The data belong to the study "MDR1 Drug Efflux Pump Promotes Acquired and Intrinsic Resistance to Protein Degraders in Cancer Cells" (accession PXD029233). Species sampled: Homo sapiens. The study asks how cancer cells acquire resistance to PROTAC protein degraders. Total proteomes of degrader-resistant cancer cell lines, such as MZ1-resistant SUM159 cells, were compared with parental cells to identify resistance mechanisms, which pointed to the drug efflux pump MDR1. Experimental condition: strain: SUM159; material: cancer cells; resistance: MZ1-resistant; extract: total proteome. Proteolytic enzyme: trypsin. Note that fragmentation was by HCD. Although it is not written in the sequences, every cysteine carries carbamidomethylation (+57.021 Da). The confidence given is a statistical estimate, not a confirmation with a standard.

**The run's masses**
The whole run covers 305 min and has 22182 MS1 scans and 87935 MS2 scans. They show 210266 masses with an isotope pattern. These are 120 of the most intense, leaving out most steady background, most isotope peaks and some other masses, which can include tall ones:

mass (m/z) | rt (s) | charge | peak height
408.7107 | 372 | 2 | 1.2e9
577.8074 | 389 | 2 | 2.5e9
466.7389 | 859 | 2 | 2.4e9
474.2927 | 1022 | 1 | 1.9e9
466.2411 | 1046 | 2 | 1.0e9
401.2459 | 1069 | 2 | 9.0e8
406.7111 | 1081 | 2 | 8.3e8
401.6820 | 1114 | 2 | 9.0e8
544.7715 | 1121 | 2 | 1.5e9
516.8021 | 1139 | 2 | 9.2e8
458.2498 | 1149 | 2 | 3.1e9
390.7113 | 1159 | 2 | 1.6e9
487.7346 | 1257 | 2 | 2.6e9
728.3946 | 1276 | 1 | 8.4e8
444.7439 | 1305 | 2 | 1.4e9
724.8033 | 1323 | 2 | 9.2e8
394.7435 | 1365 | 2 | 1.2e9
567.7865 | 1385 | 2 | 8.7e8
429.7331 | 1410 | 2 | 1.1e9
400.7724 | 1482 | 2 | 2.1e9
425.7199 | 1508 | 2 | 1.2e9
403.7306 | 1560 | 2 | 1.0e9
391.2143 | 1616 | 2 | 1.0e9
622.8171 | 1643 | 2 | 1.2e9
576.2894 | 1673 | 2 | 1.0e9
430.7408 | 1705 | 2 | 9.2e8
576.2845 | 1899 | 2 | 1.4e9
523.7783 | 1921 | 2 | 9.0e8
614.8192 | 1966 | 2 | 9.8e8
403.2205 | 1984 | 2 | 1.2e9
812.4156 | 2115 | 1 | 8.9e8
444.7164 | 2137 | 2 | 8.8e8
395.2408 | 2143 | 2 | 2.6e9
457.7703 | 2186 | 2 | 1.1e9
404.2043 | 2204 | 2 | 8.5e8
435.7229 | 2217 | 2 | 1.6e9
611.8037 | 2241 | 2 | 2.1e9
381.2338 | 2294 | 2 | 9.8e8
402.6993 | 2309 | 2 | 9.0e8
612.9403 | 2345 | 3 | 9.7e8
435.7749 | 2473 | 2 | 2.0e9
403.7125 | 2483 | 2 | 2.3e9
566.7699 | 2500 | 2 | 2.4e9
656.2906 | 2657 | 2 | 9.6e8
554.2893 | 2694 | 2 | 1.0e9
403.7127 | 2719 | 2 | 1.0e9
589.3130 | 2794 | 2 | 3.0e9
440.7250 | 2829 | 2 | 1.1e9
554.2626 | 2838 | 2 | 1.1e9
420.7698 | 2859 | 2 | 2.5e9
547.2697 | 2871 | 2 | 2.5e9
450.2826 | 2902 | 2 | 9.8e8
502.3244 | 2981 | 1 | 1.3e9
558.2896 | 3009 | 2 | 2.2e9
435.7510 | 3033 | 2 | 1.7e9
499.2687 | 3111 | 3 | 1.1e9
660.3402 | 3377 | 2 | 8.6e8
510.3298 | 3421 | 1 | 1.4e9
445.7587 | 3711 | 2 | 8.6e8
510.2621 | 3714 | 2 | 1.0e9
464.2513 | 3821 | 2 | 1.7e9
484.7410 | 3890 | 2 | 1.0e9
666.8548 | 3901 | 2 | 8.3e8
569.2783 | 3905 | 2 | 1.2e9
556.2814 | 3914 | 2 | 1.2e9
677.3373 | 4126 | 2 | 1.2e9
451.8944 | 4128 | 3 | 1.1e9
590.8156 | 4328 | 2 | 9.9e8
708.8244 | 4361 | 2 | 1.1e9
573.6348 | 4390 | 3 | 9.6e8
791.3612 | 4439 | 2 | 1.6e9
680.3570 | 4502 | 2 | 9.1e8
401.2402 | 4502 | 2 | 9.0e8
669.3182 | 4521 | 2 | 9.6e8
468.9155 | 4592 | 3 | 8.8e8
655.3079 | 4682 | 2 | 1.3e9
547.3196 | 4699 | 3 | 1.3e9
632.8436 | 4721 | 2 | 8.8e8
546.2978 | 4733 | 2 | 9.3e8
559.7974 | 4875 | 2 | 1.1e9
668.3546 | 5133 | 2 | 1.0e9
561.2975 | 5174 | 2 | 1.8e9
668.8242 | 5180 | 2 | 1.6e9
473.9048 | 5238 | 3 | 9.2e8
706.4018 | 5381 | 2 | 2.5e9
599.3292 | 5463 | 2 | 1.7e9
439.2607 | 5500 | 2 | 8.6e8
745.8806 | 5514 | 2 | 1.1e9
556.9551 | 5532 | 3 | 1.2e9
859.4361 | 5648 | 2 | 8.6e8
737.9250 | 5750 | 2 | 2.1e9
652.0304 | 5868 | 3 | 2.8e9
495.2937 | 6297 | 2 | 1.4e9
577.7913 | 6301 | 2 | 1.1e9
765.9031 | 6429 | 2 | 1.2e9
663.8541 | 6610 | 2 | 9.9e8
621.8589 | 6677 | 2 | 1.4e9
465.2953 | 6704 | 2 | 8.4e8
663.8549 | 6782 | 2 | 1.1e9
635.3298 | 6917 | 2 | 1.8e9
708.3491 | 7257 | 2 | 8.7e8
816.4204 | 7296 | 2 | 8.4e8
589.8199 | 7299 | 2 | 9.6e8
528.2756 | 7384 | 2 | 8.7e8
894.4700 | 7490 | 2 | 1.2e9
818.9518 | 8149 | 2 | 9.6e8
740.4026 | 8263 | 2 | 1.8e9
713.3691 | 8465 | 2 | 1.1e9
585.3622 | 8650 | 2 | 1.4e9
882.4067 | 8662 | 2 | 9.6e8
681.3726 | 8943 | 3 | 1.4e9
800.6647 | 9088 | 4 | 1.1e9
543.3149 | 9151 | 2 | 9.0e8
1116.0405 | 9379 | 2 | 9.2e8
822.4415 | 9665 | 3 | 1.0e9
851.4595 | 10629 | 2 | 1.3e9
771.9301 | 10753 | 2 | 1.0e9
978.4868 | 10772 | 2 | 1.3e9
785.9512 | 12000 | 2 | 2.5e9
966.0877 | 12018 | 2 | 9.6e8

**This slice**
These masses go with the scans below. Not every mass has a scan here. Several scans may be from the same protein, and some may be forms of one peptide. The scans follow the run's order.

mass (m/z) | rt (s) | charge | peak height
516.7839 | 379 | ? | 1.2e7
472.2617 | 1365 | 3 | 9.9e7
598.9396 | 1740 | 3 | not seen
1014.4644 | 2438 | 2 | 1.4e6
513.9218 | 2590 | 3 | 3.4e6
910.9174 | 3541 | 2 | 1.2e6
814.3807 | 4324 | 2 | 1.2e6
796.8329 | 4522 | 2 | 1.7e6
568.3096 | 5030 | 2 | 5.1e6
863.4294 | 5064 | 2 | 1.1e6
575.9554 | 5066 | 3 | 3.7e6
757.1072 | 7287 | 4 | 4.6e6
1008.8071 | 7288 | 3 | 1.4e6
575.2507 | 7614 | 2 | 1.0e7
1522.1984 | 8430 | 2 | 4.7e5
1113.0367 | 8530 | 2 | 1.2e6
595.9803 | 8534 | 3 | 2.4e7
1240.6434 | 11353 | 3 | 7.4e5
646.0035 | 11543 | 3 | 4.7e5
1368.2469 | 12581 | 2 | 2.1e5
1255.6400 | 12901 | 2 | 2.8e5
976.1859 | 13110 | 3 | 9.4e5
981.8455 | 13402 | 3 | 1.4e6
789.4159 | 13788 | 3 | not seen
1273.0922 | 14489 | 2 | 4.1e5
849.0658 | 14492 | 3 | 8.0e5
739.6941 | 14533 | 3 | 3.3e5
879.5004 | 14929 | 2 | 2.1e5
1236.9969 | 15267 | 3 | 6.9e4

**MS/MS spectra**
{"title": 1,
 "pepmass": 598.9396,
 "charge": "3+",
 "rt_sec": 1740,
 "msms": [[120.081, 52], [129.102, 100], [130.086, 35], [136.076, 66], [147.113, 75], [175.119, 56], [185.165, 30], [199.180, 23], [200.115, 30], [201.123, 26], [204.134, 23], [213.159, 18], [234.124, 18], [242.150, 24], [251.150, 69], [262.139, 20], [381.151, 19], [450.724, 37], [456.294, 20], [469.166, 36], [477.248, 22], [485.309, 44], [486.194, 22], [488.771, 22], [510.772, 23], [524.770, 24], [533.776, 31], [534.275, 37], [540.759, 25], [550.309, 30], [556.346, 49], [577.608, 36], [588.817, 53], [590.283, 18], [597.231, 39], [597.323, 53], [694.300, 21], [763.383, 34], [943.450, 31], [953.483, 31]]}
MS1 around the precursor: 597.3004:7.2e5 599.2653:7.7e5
Peptide: IHTGTRPYECSECGK
Match probability: 0.30
Fragment ions: 129.10 = y1-H2O; 130.09 = y1-NH3; 136.08 = Imm-Y; 147.11 = y1; 204.13 = y2; 251.15 = b2

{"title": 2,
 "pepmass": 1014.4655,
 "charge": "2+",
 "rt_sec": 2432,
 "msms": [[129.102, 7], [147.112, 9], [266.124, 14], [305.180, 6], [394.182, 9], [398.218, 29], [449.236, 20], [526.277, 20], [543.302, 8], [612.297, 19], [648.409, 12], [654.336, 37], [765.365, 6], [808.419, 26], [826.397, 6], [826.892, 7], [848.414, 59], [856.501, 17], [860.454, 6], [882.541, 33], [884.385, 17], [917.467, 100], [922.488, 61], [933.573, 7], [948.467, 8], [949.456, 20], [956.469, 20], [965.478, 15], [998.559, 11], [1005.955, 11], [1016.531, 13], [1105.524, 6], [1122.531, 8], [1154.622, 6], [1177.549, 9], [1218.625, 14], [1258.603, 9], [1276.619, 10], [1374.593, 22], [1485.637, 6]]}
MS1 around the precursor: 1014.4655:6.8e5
Peptide: FIHQQPQSSS[+79.9663]PVYGSSAK
Match probability: 0.65
Not ruled out: FIHQQPQS[+79.9663]SSPVYGSSAK (confidence 0.15); FIHQQPQSS[+79.9663]SPVYGSSAK (confidence 0.15)
These differ only in where the modification sits.
Source protein: Paxillin (PXN, P49023)
Fragment ions (best match): 129.10 = y1-H2O; 147.11 = y1; 305.18 = y3; 394.18 = int(HQQ); 398.22 = b3; 449.24 = y5; 526.28 = b4; 612.30 = y6; 654.34 = b5; 808.42 = y8; 884.39 = y16 2+; 948.47 = b8-H2O; 949.46 = b8-NH3; 965.48 = precursor-H3PO4 2+; 1005.96 = precursor-NH3 2+; 1122.53 = b10-H3PO4; 1276.62 = y13-H3PO4; 1374.59 = y13; 1485.64 = y14-NH3

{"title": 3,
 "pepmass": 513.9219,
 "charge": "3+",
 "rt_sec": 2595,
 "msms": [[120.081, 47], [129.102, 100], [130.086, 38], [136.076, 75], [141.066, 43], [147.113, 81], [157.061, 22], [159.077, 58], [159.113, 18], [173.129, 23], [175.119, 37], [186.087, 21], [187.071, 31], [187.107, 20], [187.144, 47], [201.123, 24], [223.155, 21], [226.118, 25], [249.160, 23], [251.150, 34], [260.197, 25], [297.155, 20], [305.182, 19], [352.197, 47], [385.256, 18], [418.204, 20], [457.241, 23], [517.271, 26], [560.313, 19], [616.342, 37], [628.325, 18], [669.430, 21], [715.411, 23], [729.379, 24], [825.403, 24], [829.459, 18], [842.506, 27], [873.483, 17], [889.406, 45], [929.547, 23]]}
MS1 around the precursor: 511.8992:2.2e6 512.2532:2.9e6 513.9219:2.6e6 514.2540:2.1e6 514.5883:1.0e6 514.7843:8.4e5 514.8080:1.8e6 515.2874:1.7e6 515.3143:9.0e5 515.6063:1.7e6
Peptide: GETIHIPTM[+15.9949]ENGPK
Match probability: 0.60
Source protein: Branched-chain-amino-acid aminotransferase, cytosolic (BCAT1, P54687), if the peptide is right
Fragment ions: 129.10 = y1-H2O; 130.09 = y1-NH3; 147.11 = y1; 159.08 = a2; 187.07 = b2; 889.41 = y8

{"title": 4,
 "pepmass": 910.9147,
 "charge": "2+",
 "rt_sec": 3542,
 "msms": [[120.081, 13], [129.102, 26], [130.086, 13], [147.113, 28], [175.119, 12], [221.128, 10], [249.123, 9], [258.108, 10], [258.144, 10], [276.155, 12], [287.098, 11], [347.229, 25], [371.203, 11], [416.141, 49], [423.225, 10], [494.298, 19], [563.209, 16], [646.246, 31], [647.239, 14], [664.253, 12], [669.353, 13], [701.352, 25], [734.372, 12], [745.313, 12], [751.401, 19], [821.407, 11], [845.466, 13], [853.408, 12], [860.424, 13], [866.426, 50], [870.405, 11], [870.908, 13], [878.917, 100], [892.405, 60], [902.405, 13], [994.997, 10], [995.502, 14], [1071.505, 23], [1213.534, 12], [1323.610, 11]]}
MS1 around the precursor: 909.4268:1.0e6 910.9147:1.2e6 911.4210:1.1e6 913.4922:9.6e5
Peptide: DRVPTYQYNM[+15.9949]NFEK
Match probability: 0.90
Source protein: Caspase-7 (CASP7, P55210)
Fragment ions: 120.08 = Imm-F; 129.10 = y1-H2O; 130.09 = y1-NH3; 147.11 = y1; 258.14 = y2-H2O; 276.16 = y2; 371.20 = b3; 423.23 = y3; 821.41 = y13-CH4SO 2+; 853.41 = y13 2+; 860.42 = b7; 878.92 = precursor-CH4SO 2+; 902.41 = precursor-NH3 2+

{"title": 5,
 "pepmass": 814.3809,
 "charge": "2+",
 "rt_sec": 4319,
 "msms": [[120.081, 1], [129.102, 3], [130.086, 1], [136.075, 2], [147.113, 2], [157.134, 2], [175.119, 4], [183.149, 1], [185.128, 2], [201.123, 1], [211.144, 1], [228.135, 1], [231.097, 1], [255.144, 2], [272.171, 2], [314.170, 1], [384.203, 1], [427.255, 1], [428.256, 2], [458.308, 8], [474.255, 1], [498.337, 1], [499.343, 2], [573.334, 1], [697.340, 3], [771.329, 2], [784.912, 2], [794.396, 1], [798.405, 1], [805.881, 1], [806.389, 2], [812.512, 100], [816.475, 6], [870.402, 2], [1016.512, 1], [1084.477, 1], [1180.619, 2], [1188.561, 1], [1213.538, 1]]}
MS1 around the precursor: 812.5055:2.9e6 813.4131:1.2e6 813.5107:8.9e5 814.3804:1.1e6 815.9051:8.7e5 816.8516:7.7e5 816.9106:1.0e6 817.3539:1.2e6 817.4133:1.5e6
Peptide: IATEDDLVEM[+15.9949]QGYK
Match probability: 0.90
Source protein: Mitofusin-1 (MFN1, Q8IWA4)
Fragment ions: 129.10 = y1-H2O; 130.09 = y1-NH3; 136.08 = Imm-Y; 147.11 = y1; 157.13 = a2; 185.13 = b2; 771.33 = y6; 870.40 = y7; 1213.54 = y10

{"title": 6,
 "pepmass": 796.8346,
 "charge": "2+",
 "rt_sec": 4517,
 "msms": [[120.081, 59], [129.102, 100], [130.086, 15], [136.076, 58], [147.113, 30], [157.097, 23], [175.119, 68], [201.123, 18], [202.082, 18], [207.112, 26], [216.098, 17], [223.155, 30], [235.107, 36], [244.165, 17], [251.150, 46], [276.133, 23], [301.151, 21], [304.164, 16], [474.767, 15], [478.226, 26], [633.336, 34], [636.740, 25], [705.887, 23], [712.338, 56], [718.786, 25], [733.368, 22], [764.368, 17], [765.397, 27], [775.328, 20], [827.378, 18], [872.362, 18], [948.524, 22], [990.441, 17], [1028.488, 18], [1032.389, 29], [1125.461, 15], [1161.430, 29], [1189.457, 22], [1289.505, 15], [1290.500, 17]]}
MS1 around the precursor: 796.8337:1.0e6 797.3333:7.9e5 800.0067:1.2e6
Peptide: [+43.0058]-LFQECCPHSTDR
Match probability: 0.80
Source protein: Heterogeneous nuclear ribonucleoprotein K (HNRNPK, P61978), if the peptide is right
Fragment ions: 120.08 = Imm-F; 129.10 = a1; 157.10 = b1; 175.12 = y1; 276.13 = int(FQ); 304.16 = b2; 478.23 = y4; 636.74 = y10-NH3 2+; 712.34 = y6; 718.79 = y11 2+; 872.36 = y7; 1032.39 = y8; 1161.43 = y9; 1289.51 = y10; 1290.50 = y10 iso1

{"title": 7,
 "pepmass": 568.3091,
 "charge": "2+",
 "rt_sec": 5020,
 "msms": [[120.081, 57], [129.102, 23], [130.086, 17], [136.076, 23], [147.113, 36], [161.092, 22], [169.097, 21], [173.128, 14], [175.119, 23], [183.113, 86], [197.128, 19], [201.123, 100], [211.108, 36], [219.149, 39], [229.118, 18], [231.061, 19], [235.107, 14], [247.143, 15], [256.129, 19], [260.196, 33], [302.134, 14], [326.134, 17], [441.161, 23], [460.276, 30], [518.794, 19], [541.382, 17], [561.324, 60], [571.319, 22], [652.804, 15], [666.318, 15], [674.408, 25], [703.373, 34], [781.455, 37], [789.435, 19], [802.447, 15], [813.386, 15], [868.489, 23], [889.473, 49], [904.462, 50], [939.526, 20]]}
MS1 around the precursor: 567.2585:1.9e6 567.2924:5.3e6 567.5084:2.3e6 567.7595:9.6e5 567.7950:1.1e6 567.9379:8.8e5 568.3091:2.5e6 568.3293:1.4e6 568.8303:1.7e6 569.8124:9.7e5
Peptide: VFSVAELQSR
Match probability: 0.90
Source protein: Trafficking protein particle complex subunit 5 (TRAPPC5, Q8IUR0)
Fragment ions: 120.08 = Imm-F; 175.12 = y1; 219.15 = a2; 247.14 = b2; 703.37 = y6; 802.45 = y7; 889.47 = y8
Probable co-eluting peptide: VPASPLPGLER, 2+, precursor 568.33. Ions: 197.13 = b2; 571.32 = y5; 781.46 = y7; 868.49 = y8; 939.53 = y9

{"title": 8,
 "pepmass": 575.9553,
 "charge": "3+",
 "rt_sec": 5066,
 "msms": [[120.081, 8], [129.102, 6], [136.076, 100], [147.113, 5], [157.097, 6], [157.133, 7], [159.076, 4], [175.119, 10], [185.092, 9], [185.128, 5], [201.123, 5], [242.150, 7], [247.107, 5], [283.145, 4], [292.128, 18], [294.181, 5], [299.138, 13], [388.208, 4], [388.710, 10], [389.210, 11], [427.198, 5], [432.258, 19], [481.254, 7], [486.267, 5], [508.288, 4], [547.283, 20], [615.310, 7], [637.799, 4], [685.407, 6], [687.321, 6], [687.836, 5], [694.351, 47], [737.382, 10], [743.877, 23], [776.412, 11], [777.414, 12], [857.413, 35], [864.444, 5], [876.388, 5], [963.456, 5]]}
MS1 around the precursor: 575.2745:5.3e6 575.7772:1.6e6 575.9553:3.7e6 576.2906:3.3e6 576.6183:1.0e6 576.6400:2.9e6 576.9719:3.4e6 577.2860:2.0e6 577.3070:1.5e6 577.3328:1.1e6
Peptide: RSLEEM[+15.9949]NINTDIFK
Match probability: 0.90
Source protein: Isoform 4 of Inhibitor of nuclear factor kappa-B kinase-interacting protein (IKBIP, Q70UQ0-4)
Fragment ions: 120.08 = Imm-F; 129.10 = y1-H2O; 147.11 = y1; 294.18 = y2; 486.27 = b4; 615.31 = b5; 737.38 = y6; 876.39 = b7

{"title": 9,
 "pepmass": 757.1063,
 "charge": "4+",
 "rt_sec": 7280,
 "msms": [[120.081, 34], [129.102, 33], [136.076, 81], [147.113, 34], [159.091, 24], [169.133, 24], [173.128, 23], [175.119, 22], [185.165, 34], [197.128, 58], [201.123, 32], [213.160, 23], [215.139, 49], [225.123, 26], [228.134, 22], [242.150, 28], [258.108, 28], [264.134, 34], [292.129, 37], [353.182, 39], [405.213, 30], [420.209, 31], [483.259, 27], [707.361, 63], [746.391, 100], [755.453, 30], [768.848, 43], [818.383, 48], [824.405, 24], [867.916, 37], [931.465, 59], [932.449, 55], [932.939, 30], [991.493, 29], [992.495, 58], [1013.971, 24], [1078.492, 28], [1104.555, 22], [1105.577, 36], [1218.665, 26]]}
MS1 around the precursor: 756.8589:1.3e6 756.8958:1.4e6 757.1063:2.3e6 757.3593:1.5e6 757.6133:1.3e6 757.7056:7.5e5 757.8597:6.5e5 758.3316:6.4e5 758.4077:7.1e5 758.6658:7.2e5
Peptide: ELQQELQEYEVVTESEKRDENWDK picked at isotope +1
Match probability: 0.65
Not ruled out: ELQQ[+0.9840]ELQEYEVVTESEKRDENWDK (confidence 0.10); ELQQELQ[+0.9840]EYEVVTESEKRDENWDK (confidence 0.10)
A deamidated peptide is hard to tell from a heavier isotope of the unmodified one.
Source protein: Synapse-associated protein 1 (SYAP1, Q96A49)
Fragment ions (best match): 129.10 = y1-H2O; 136.08 = Imm-Y; 147.11 = y1; 159.09 = Imm-W; 215.14 = a2; 225.12 = b2-H2O; 353.18 = b3-H2O; 768.85 = y12 2+; 818.38 = y13 2+; 867.92 = y14 2+; 1013.97 = y16 2+; 1078.49 = y17 2+

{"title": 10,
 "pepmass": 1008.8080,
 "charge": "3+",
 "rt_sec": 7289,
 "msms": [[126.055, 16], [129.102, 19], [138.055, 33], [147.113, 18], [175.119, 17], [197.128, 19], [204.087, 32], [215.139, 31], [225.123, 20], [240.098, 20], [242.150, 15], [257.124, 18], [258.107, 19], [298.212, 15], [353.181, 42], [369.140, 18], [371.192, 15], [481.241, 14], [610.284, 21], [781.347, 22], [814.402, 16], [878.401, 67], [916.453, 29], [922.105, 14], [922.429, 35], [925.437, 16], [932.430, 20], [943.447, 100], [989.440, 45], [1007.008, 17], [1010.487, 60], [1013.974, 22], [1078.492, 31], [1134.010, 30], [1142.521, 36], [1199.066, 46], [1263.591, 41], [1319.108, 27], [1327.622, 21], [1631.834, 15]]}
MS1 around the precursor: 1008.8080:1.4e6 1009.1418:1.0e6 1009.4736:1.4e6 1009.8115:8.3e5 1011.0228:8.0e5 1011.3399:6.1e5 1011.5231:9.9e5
Peptide: ELQQELQEYEVVTESEKRDENWDK
Match probability: 0.90
Source protein: Synapse-associated protein 1 (SYAP1, Q96A49)
Fragment ions: 129.10 = y1-H2O; 147.11 = y1; 215.14 = a2; 225.12 = b2-H2O; 353.18 = b3-H2O; 371.19 = b3; 481.24 = b4-H2O; 610.28 = y9 2+; 932.43 = y15 2+; 1013.97 = y16 2+; 1078.49 = y17 2+; 1134.01 = y18-NH3 2+; 1142.52 = y18 2+; 1199.07 = y19 2+; 1263.59 = y20 2+; 1319.11 = y21-NH3 2+; 1327.62 = y21 2+

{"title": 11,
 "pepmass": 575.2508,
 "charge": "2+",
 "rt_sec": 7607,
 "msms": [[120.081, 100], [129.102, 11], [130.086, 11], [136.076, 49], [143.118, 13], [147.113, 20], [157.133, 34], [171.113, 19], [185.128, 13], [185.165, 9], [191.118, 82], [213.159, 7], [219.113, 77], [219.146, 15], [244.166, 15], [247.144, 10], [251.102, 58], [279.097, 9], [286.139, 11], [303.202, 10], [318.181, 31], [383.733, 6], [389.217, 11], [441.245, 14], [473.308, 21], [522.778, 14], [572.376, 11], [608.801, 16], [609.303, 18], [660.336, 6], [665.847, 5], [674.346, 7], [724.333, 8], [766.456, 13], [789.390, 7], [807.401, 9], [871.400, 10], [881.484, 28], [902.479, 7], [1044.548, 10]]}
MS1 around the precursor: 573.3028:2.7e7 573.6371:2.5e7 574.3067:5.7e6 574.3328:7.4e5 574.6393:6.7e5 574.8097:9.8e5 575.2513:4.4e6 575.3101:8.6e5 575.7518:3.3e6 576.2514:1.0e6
Peptide: DYFDM[+15.9949]FAPK
Match probability: 0.99
Source protein: Paxillin (PXN, P49023)
Fragment ions: 120.08 = Imm-F; 129.10 = y1-H2O; 130.09 = y1-NH3; 136.08 = Imm-Y; 147.11 = y1; 244.17 = y2; 251.10 = a2; 279.10 = b2; 609.30 = y5; 660.34 = y6-CH4SO; 724.33 = y6; 807.40 = y7-CH4SO; 871.40 = y7

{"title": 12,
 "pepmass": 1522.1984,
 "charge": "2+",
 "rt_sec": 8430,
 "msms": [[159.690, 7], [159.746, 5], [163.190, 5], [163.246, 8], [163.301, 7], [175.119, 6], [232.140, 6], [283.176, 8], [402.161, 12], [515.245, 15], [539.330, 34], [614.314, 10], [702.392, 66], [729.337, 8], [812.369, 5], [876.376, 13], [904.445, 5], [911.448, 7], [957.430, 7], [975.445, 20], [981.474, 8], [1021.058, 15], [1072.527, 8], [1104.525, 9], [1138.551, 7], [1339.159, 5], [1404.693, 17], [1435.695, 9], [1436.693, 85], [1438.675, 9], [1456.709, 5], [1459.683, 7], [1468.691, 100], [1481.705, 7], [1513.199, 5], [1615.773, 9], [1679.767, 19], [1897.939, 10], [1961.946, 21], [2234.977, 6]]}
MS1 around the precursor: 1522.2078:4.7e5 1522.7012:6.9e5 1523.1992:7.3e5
Peptide: unassigned

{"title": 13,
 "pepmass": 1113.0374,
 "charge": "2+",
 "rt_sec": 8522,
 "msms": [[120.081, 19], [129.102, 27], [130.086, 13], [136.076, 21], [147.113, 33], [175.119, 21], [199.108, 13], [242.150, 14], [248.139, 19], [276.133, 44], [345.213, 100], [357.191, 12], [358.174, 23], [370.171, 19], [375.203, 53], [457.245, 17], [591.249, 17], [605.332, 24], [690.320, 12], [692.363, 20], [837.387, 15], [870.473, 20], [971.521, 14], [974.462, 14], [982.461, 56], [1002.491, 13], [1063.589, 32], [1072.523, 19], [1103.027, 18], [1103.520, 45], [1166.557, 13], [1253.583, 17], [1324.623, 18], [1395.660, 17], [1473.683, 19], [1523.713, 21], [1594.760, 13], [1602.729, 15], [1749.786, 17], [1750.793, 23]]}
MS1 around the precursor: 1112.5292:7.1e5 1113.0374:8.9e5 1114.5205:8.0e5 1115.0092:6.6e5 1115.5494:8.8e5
Peptide: QWIQISDAVYHM[+15.9949]VYEQAK
Match probability: 0.60
Source protein: Protein Niban 2 (NIBAN2, Q96TA1), if the peptide is right
Fragment ions: 129.10 = y1-H2O; 130.09 = y1-NH3; 136.08 = Imm-Y; 147.11 = y1; 457.25 = y4-H2O; 1324.62 = b11-NH3; 1750.79 = b14
Probable co-eluting peptide: QFVVFEGNHYFYSPYPTK, 2+, precursor 1112.03. Ions: 276.13 = b2; 345.21 = y3; 375.20 = b3; 605.33 = y5; 692.36 = y6; 1002.49 = y8; 1473.68 = y12; 1602.73 = y13; 1749.79 = y14

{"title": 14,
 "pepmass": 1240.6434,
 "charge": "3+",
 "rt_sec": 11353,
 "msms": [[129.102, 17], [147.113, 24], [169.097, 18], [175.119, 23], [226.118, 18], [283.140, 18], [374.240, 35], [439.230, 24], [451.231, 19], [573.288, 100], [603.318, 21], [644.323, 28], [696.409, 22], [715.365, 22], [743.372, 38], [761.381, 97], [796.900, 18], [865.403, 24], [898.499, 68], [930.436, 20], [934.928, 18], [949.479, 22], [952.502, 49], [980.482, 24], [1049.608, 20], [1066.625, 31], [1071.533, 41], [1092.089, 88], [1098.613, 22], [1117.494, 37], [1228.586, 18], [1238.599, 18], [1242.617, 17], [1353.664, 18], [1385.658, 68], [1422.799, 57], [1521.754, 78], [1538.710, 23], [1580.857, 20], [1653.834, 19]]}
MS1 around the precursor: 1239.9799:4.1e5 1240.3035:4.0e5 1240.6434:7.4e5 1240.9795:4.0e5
Peptide: GVNYRALLEAFGTTGFQATNFGRAVQQVNAM[+15.9949]IEK picked at isotope +2
Match probability: 0.45
Not ruled out: GVN[+0.9840]YRALLEAFGTTGFQATNFGRAVQQVNAM[+15.9949]IEK picked at isotope +1 (confidence 0.10)
A deamidated peptide is hard to tell from a heavier isotope of the unmodified one.
Source protein: Deoxyhypusine synthase (DHPS, P49366), if the peptide is right
Fragment ions (best match): 129.10 = a2; 147.11 = y1; 573.29 = b5-NH3; 644.32 = b6-NH3; 1242.62 = y23 2+

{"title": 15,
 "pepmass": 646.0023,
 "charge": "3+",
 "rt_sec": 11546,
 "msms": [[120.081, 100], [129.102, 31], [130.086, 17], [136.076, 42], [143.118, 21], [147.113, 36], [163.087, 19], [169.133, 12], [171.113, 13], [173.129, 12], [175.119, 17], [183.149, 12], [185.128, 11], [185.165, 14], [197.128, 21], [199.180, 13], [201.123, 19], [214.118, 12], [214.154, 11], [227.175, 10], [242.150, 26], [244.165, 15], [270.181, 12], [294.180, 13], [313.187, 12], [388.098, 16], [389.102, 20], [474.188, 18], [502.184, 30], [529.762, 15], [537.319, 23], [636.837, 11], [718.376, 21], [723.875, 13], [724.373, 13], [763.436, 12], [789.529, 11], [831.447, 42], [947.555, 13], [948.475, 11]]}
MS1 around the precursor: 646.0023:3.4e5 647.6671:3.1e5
Peptide: none found

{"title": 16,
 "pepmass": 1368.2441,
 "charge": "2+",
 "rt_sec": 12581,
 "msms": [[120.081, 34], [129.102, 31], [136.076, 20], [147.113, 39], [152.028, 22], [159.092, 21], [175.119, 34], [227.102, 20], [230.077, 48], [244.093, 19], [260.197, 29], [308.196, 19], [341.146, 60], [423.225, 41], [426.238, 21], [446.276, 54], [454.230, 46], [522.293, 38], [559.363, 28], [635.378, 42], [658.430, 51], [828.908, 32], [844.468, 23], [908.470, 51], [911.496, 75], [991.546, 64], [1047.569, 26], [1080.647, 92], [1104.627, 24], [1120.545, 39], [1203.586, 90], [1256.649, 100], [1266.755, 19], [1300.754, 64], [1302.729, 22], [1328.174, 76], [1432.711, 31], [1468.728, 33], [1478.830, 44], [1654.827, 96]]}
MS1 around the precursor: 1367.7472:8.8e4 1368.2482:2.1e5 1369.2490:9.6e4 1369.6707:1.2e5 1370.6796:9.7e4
Peptide: VQSLVDTIREDPDSVPPIDVLWIK picked at isotope +1
Match probability: 0.90
Source protein: Sulfiredoxin-1 (SRXN1, Q9BYN0)
Fragment ions: 129.10 = y1-H2O; 147.11 = y1; 159.09 = Imm-W; 260.20 = y2; 308.20 = int(PPI); 423.23 = int(PPID); 446.28 = y3; 522.29 = int(PPIDV); 559.36 = y4; 635.38 = int(PPIDVL); 658.43 = y5; 1080.65 = y9; 1256.65 = b11; 1266.76 = y11; 1468.73 = b13; 1478.83 = y13; 1654.83 = b15

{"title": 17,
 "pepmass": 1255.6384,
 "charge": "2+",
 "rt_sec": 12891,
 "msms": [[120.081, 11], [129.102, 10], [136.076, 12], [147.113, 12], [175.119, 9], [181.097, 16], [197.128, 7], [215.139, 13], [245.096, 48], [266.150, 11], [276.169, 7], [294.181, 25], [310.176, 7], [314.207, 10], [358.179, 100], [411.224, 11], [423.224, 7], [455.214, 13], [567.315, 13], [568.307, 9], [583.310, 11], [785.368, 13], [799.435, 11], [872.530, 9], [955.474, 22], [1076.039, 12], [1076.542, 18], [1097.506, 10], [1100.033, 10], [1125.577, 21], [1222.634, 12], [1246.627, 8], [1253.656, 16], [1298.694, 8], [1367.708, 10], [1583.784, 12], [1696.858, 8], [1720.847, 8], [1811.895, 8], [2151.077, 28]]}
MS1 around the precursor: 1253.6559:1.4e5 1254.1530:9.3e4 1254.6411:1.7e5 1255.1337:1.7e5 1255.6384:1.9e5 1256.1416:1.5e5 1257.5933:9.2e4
Peptide: M[+15.9949]PIPELDLSELEGLGLSDTATYK picked at isotope +2
Match probability: 0.98
Source protein: Protein AF1q (MLLT11, Q13015)
Fragment ions: 129.10 = y1-H2O; 136.08 = Imm-Y; 147.11 = y1; 181.10 = b2-CH4SO; 245.10 = b2; 294.18 = b3-CH4SO; 310.18 = y2; 358.18 = b3; 411.22 = y3; 455.21 = int(PELD); 583.31 = y5; 785.37 = y7; 955.47 = y9; 1076.04 = y20 2+; 1076.54 = y20 2+ iso1; 1125.58 = y11; 1222.63 = precursor-CH4SO 2+; 1367.71 = y13; 1583.78 = y15; 1696.86 = y16; 1811.90 = y17; 2151.08 = y20

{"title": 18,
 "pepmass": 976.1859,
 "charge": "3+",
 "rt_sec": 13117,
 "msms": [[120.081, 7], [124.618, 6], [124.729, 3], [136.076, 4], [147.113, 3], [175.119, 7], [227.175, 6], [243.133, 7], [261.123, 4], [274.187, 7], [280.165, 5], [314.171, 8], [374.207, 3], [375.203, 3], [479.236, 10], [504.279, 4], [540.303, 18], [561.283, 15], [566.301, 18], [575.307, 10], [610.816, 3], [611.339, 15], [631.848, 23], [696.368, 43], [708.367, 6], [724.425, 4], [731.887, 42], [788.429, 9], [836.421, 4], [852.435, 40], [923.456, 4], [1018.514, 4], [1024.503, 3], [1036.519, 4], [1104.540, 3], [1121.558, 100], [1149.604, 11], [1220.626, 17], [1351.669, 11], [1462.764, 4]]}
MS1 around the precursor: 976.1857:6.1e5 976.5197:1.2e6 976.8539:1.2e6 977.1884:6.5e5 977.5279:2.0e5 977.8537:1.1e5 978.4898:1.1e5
Peptide: NHVQPYIPSILEALMVPTSQGFTEVR
Match probability: 0.90
Source protein: Protein Niban 2 (NIBAN2, Q96TA1)
Fragment ions: 120.08 = Imm-F; 136.08 = Imm-Y; 175.12 = y1; 227.18 = int(IL); 243.13 = int(LE); 261.12 = int(PY); 274.19 = y2; 314.17 = int(LEA); 374.21 = int(PYI); 479.24 = b4; 504.28 = y4; 540.30 = int(PSILE); 561.28 = y10 2+; 566.30 = b10-H2O 2+; 575.31 = b10 2+; 610.82 = y11 2+; 611.34 = int(PSILEA); 631.85 = b11 2+; 696.37 = b12 2+; 708.37 = y6; 731.89 = b13 2+; 788.43 = b14 2+; 836.42 = y7; 852.44 = b7; 923.46 = y8; 1018.51 = b9-H2O; 1024.50 = y9; 1036.52 = b9; 1104.54 = y10-NH3; 1121.56 = y10; 1149.60 = b10; 1220.63 = y11; 1351.67 = y12; 1462.76 = b13

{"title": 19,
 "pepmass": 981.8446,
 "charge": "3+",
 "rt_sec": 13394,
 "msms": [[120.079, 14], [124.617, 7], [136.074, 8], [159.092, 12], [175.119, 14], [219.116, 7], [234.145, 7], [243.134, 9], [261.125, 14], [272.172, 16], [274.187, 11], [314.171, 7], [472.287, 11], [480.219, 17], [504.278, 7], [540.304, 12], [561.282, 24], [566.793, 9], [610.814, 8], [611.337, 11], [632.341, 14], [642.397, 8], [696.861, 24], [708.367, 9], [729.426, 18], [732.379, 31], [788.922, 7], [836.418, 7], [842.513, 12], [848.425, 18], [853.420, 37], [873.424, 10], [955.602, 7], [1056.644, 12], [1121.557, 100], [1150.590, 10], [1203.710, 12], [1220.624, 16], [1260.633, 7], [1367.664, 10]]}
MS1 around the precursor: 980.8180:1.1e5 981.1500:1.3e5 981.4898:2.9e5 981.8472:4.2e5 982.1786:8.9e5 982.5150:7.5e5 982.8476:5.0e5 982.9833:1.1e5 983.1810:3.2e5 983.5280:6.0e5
Relative to scan 18, the neutral mass is about 16.98 Da heavier. Recurring here: that scan's y2, y4, y6, y7, y10, y10 2+, y11 and y11 2+.
Peptide: N[+0.9840]HVQPYIPSILEALM[+15.9949]VPTSQGFTEVR
Match probability: 0.90
Not ruled out: NHVQ[+0.9840]PYIPSILEALM[+15.9949]VPTSQGFTEVR (confidence 0.10)
These differ only in where the modification sits.
Source protein: Protein Niban 2 (NIBAN2, Q96TA1)
Fragment ions (best match): 120.08 = Imm-F; 136.07 = Imm-Y; 175.12 = y1; 243.13 = int(LE); 261.13 = int(PY); 274.19 = y2; 314.17 = int(LEA); 480.22 = b4; 504.28 = y4; 540.30 = int(PSILE); 561.28 = y10 2+; 566.79 = b10-H2O 2+; 610.81 = y11 2+; 611.34 = int(PSILEA); 632.34 = b11 2+; 696.86 = b12 2+; 708.37 = y6; 732.38 = b13 2+; 788.92 = b14 2+; 836.42 = y7; 853.42 = b7; 1121.56 = y10; 1150.59 = b10; 1220.62 = y11; 1367.66 = y12

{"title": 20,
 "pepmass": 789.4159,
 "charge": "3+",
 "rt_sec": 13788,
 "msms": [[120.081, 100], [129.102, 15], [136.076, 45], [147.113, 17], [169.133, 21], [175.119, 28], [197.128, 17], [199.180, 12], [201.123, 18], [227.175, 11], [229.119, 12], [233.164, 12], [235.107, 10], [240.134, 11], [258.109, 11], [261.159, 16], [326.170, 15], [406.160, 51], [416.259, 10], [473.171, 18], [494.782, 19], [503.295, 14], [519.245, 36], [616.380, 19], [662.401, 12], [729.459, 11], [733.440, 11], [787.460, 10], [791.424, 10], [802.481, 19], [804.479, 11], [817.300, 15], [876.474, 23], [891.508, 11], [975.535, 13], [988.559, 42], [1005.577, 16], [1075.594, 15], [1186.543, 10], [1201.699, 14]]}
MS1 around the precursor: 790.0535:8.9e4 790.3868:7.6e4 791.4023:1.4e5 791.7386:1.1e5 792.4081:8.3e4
Peptide: ISGSDTETLGGFPVEFLIQVTR
Match probability: 0.90
Source protein: Protein lin-9 homolog (LIN9, Q5TKA1)
Fragment ions: 120.08 = Imm-F; 175.12 = y1; 201.12 = b2; 240.13 = b3-H2O; 326.17 = int(PVE); 494.78 = y8-NH3 2+; 503.30 = y4; 616.38 = y5; 729.46 = y6; 988.56 = y8-NH3; 1005.58 = y8; 1201.70 = y10

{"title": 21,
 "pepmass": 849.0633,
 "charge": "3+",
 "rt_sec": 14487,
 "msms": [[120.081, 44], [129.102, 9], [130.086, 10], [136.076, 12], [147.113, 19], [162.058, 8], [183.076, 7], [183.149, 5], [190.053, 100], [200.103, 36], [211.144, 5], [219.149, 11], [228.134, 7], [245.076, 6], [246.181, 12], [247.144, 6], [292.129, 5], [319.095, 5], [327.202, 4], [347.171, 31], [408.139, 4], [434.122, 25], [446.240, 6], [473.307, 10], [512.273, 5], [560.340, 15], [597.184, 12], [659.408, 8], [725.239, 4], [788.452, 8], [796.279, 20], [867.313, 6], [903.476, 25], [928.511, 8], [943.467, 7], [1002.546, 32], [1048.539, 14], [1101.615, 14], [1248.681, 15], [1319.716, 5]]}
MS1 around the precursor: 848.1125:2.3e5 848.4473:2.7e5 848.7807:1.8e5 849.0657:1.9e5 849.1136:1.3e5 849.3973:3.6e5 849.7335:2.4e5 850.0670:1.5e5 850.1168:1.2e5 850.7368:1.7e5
Peptide: [+42.0106]-M[+15.9949]EDYQAAEETAFVVDEVSNIVK
Match probability: 0.99
Source protein: Dynein light chain Tctex-type 1 (DYNLT1, P63172)
Fragment ions: 120.08 = Imm-F; 129.10 = y1-H2O; 130.09 = y1-NH3; 136.08 = Imm-Y; 147.11 = y1; 162.06 = a1; 190.05 = b1; 200.10 = int(QA); 219.15 = int(FV-CO); 228.13 = int(NI); 245.08 = int(ED); 246.18 = y2; 247.14 = int(FV); 292.13 = int(YQ); 319.10 = b2; 327.20 = int(NIV); 408.14 = int(EDY); 434.12 = b3; 473.31 = y4; 560.34 = y5; 597.18 = b4; 659.41 = y6; 725.24 = b5; 788.45 = y7; 796.28 = b6; 867.31 = b7; 903.48 = y8; 1002.55 = y9; 1101.62 = y10; 1248.68 = y11; 1319.72 = y12

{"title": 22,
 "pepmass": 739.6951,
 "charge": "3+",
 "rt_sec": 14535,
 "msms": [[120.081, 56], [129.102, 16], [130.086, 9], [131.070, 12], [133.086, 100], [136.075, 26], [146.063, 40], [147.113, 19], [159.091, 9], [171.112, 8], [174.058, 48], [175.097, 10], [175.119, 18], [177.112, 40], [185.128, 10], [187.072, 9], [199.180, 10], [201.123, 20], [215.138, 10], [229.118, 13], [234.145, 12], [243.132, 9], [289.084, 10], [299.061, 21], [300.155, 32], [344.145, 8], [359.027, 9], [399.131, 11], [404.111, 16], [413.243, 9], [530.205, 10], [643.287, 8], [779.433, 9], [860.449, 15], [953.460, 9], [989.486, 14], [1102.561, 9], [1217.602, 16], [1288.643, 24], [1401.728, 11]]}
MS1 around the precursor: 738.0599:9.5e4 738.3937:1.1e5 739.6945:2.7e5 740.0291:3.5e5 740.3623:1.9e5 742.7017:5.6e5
Peptide: [+42.0106]-MDDLDALLADLESTTSHISK
Match probability: 0.99
Source protein: Paxillin (PXN, P49023)
Fragment ions: 129.10 = y1-H2O; 130.09 = y1-NH3; 146.06 = a1; 147.11 = y1; 174.06 = b1; 234.15 = y2; 289.08 = b2; 300.16 = int(LDA); 344.15 = int(DDL); 404.11 = b3; 860.45 = y8; 989.49 = y9; 1102.56 = y10; 1217.60 = y11; 1288.64 = y12; 1401.73 = y13

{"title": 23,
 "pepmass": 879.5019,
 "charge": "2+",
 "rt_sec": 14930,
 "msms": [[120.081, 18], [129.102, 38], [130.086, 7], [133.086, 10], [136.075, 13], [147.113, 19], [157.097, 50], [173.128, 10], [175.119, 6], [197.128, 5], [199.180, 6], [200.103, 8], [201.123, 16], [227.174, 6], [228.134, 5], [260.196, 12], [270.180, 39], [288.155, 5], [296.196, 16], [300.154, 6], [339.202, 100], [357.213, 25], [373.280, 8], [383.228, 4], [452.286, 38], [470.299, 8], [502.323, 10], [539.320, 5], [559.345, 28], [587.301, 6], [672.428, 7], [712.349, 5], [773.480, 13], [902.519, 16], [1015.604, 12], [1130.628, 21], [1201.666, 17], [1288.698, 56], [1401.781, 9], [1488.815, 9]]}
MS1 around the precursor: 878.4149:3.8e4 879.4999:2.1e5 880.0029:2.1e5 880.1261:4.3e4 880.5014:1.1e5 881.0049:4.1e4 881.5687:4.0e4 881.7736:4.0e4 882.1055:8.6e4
Peptide: [+43.0058]-ILSISADIETIGEILK
Match probability: 0.90
Source protein: Heterogeneous nuclear ribonucleoprotein K (HNRNPK, P61978)
Fragment ions: 129.10 = a1; 130.09 = y1-NH3; 147.11 = y1; 157.10 = b1; 173.13 = int(LS-CO); 199.18 = int(IL-CO); 201.12 = int(LS); 227.17 = int(IL); 260.20 = y2; 270.18 = b2; 288.16 = int(SIS); 300.15 = int(ADI); 339.20 = b3-H2O; 357.21 = b3; 373.28 = y3; 452.29 = b4-H2O; 470.30 = b4; 502.32 = y4; 539.32 = b5-H2O; 559.35 = y5; 672.43 = y6; 773.48 = y7; 902.52 = y8; 1015.60 = y9; 1130.63 = y10; 1201.67 = y11; 1288.70 = y12; 1401.78 = y13; 1488.82 = y14

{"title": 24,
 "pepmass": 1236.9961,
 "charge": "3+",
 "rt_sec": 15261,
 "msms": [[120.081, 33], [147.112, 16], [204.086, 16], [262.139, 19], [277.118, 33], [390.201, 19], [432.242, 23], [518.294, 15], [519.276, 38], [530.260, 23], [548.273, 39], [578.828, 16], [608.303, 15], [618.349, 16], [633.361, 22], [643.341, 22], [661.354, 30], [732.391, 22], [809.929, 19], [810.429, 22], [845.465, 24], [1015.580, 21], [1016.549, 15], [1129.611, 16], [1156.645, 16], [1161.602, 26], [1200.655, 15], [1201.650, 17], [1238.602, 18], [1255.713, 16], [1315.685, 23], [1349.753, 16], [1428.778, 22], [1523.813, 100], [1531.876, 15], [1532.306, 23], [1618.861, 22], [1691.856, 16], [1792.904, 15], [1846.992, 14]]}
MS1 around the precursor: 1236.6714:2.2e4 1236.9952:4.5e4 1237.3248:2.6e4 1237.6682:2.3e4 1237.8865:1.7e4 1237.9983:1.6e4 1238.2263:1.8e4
Peptide: unassigned

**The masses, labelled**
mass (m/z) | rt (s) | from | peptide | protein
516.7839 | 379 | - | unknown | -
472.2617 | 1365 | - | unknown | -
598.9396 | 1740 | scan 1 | IHTGTRPYECSECGK (only a guess) | -
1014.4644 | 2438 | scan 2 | FIHQQPQSSS[+79.9663]PVYGSSAK (site uncertain) | PXN
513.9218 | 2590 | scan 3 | GETIHIPTM[+15.9949]ENGPK (uncertain) | BCAT1, if the peptide is right
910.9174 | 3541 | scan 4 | DRVPTYQYNM[+15.9949]NFEK | CASP7
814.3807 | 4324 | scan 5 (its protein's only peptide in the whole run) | IATEDDLVEM[+15.9949]QGYK | MFN1 (rests on one peptide)
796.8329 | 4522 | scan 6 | [+43.0058]-LFQECCPHSTDR (uncertain) | HNRNPK, if the peptide is right
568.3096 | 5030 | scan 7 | VFSVAELQSR | TRAPPC5
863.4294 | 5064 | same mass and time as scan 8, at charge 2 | RSLEEM[+15.9949]NINTDIFK | IKBIP
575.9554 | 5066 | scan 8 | RSLEEM[+15.9949]NINTDIFK | IKBIP
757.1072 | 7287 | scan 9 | ELQQELQEYEVVTESEKRDENWDK picked at isotope +1 (uncertain) | SYAP1
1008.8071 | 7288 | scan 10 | ELQQELQEYEVVTESEKRDENWDK | SYAP1
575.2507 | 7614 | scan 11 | DYFDM[+15.9949]FAPK | PXN
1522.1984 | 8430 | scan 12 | unknown | -
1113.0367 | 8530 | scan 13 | QWIQISDAVYHM[+15.9949]VYEQAK (uncertain) | NIBAN2, if the peptide is right
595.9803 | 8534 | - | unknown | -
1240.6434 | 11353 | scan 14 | GVNYRALLEAFGTTGFQATNFGRAVQQVNAM[+15.9949]IEK picked at isotope +2 (only a guess) | DHPS, if the peptide is right
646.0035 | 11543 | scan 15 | unknown | -
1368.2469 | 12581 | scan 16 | VQSLVDTIREDPDSVPPIDVLWIK picked at isotope +1 | SRXN1
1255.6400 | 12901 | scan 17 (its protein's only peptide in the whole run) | M[+15.9949]PIPELDLSELEGLGLSDTATYK picked at isotope +2 | MLLT11 (rests on one peptide)
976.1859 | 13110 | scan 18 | NHVQPYIPSILEALMVPTSQGFTEVR | NIBAN2
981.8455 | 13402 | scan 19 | N[+0.9840]HVQPYIPSILEALM[+15.9949]VPTSQGFTEVR (site uncertain) | NIBAN2
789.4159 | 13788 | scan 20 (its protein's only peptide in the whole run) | ISGSDTETLGGFPVEFLIQVTR | LIN9 (rests on one peptide)
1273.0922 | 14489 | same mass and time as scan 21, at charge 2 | [+42.0106]-M[+15.9949]EDYQAAEETAFVVDEVSNIVK | DYNLT1
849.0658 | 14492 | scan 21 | [+42.0106]-M[+15.9949]EDYQAAEETAFVVDEVSNIVK | DYNLT1
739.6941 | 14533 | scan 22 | [+42.0106]-MDDLDALLADLESTTSHISK | PXN
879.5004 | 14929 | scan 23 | [+43.0058]-ILSISADIETIGEILK | HNRNPK
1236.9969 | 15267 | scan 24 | unknown | -

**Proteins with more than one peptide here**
- Scans 2, 11 and 22: 3 peptides of Paxillin (PXN, P49023). These scans cover residues 1-20, 76-93 and 467-475 of its 591 residues.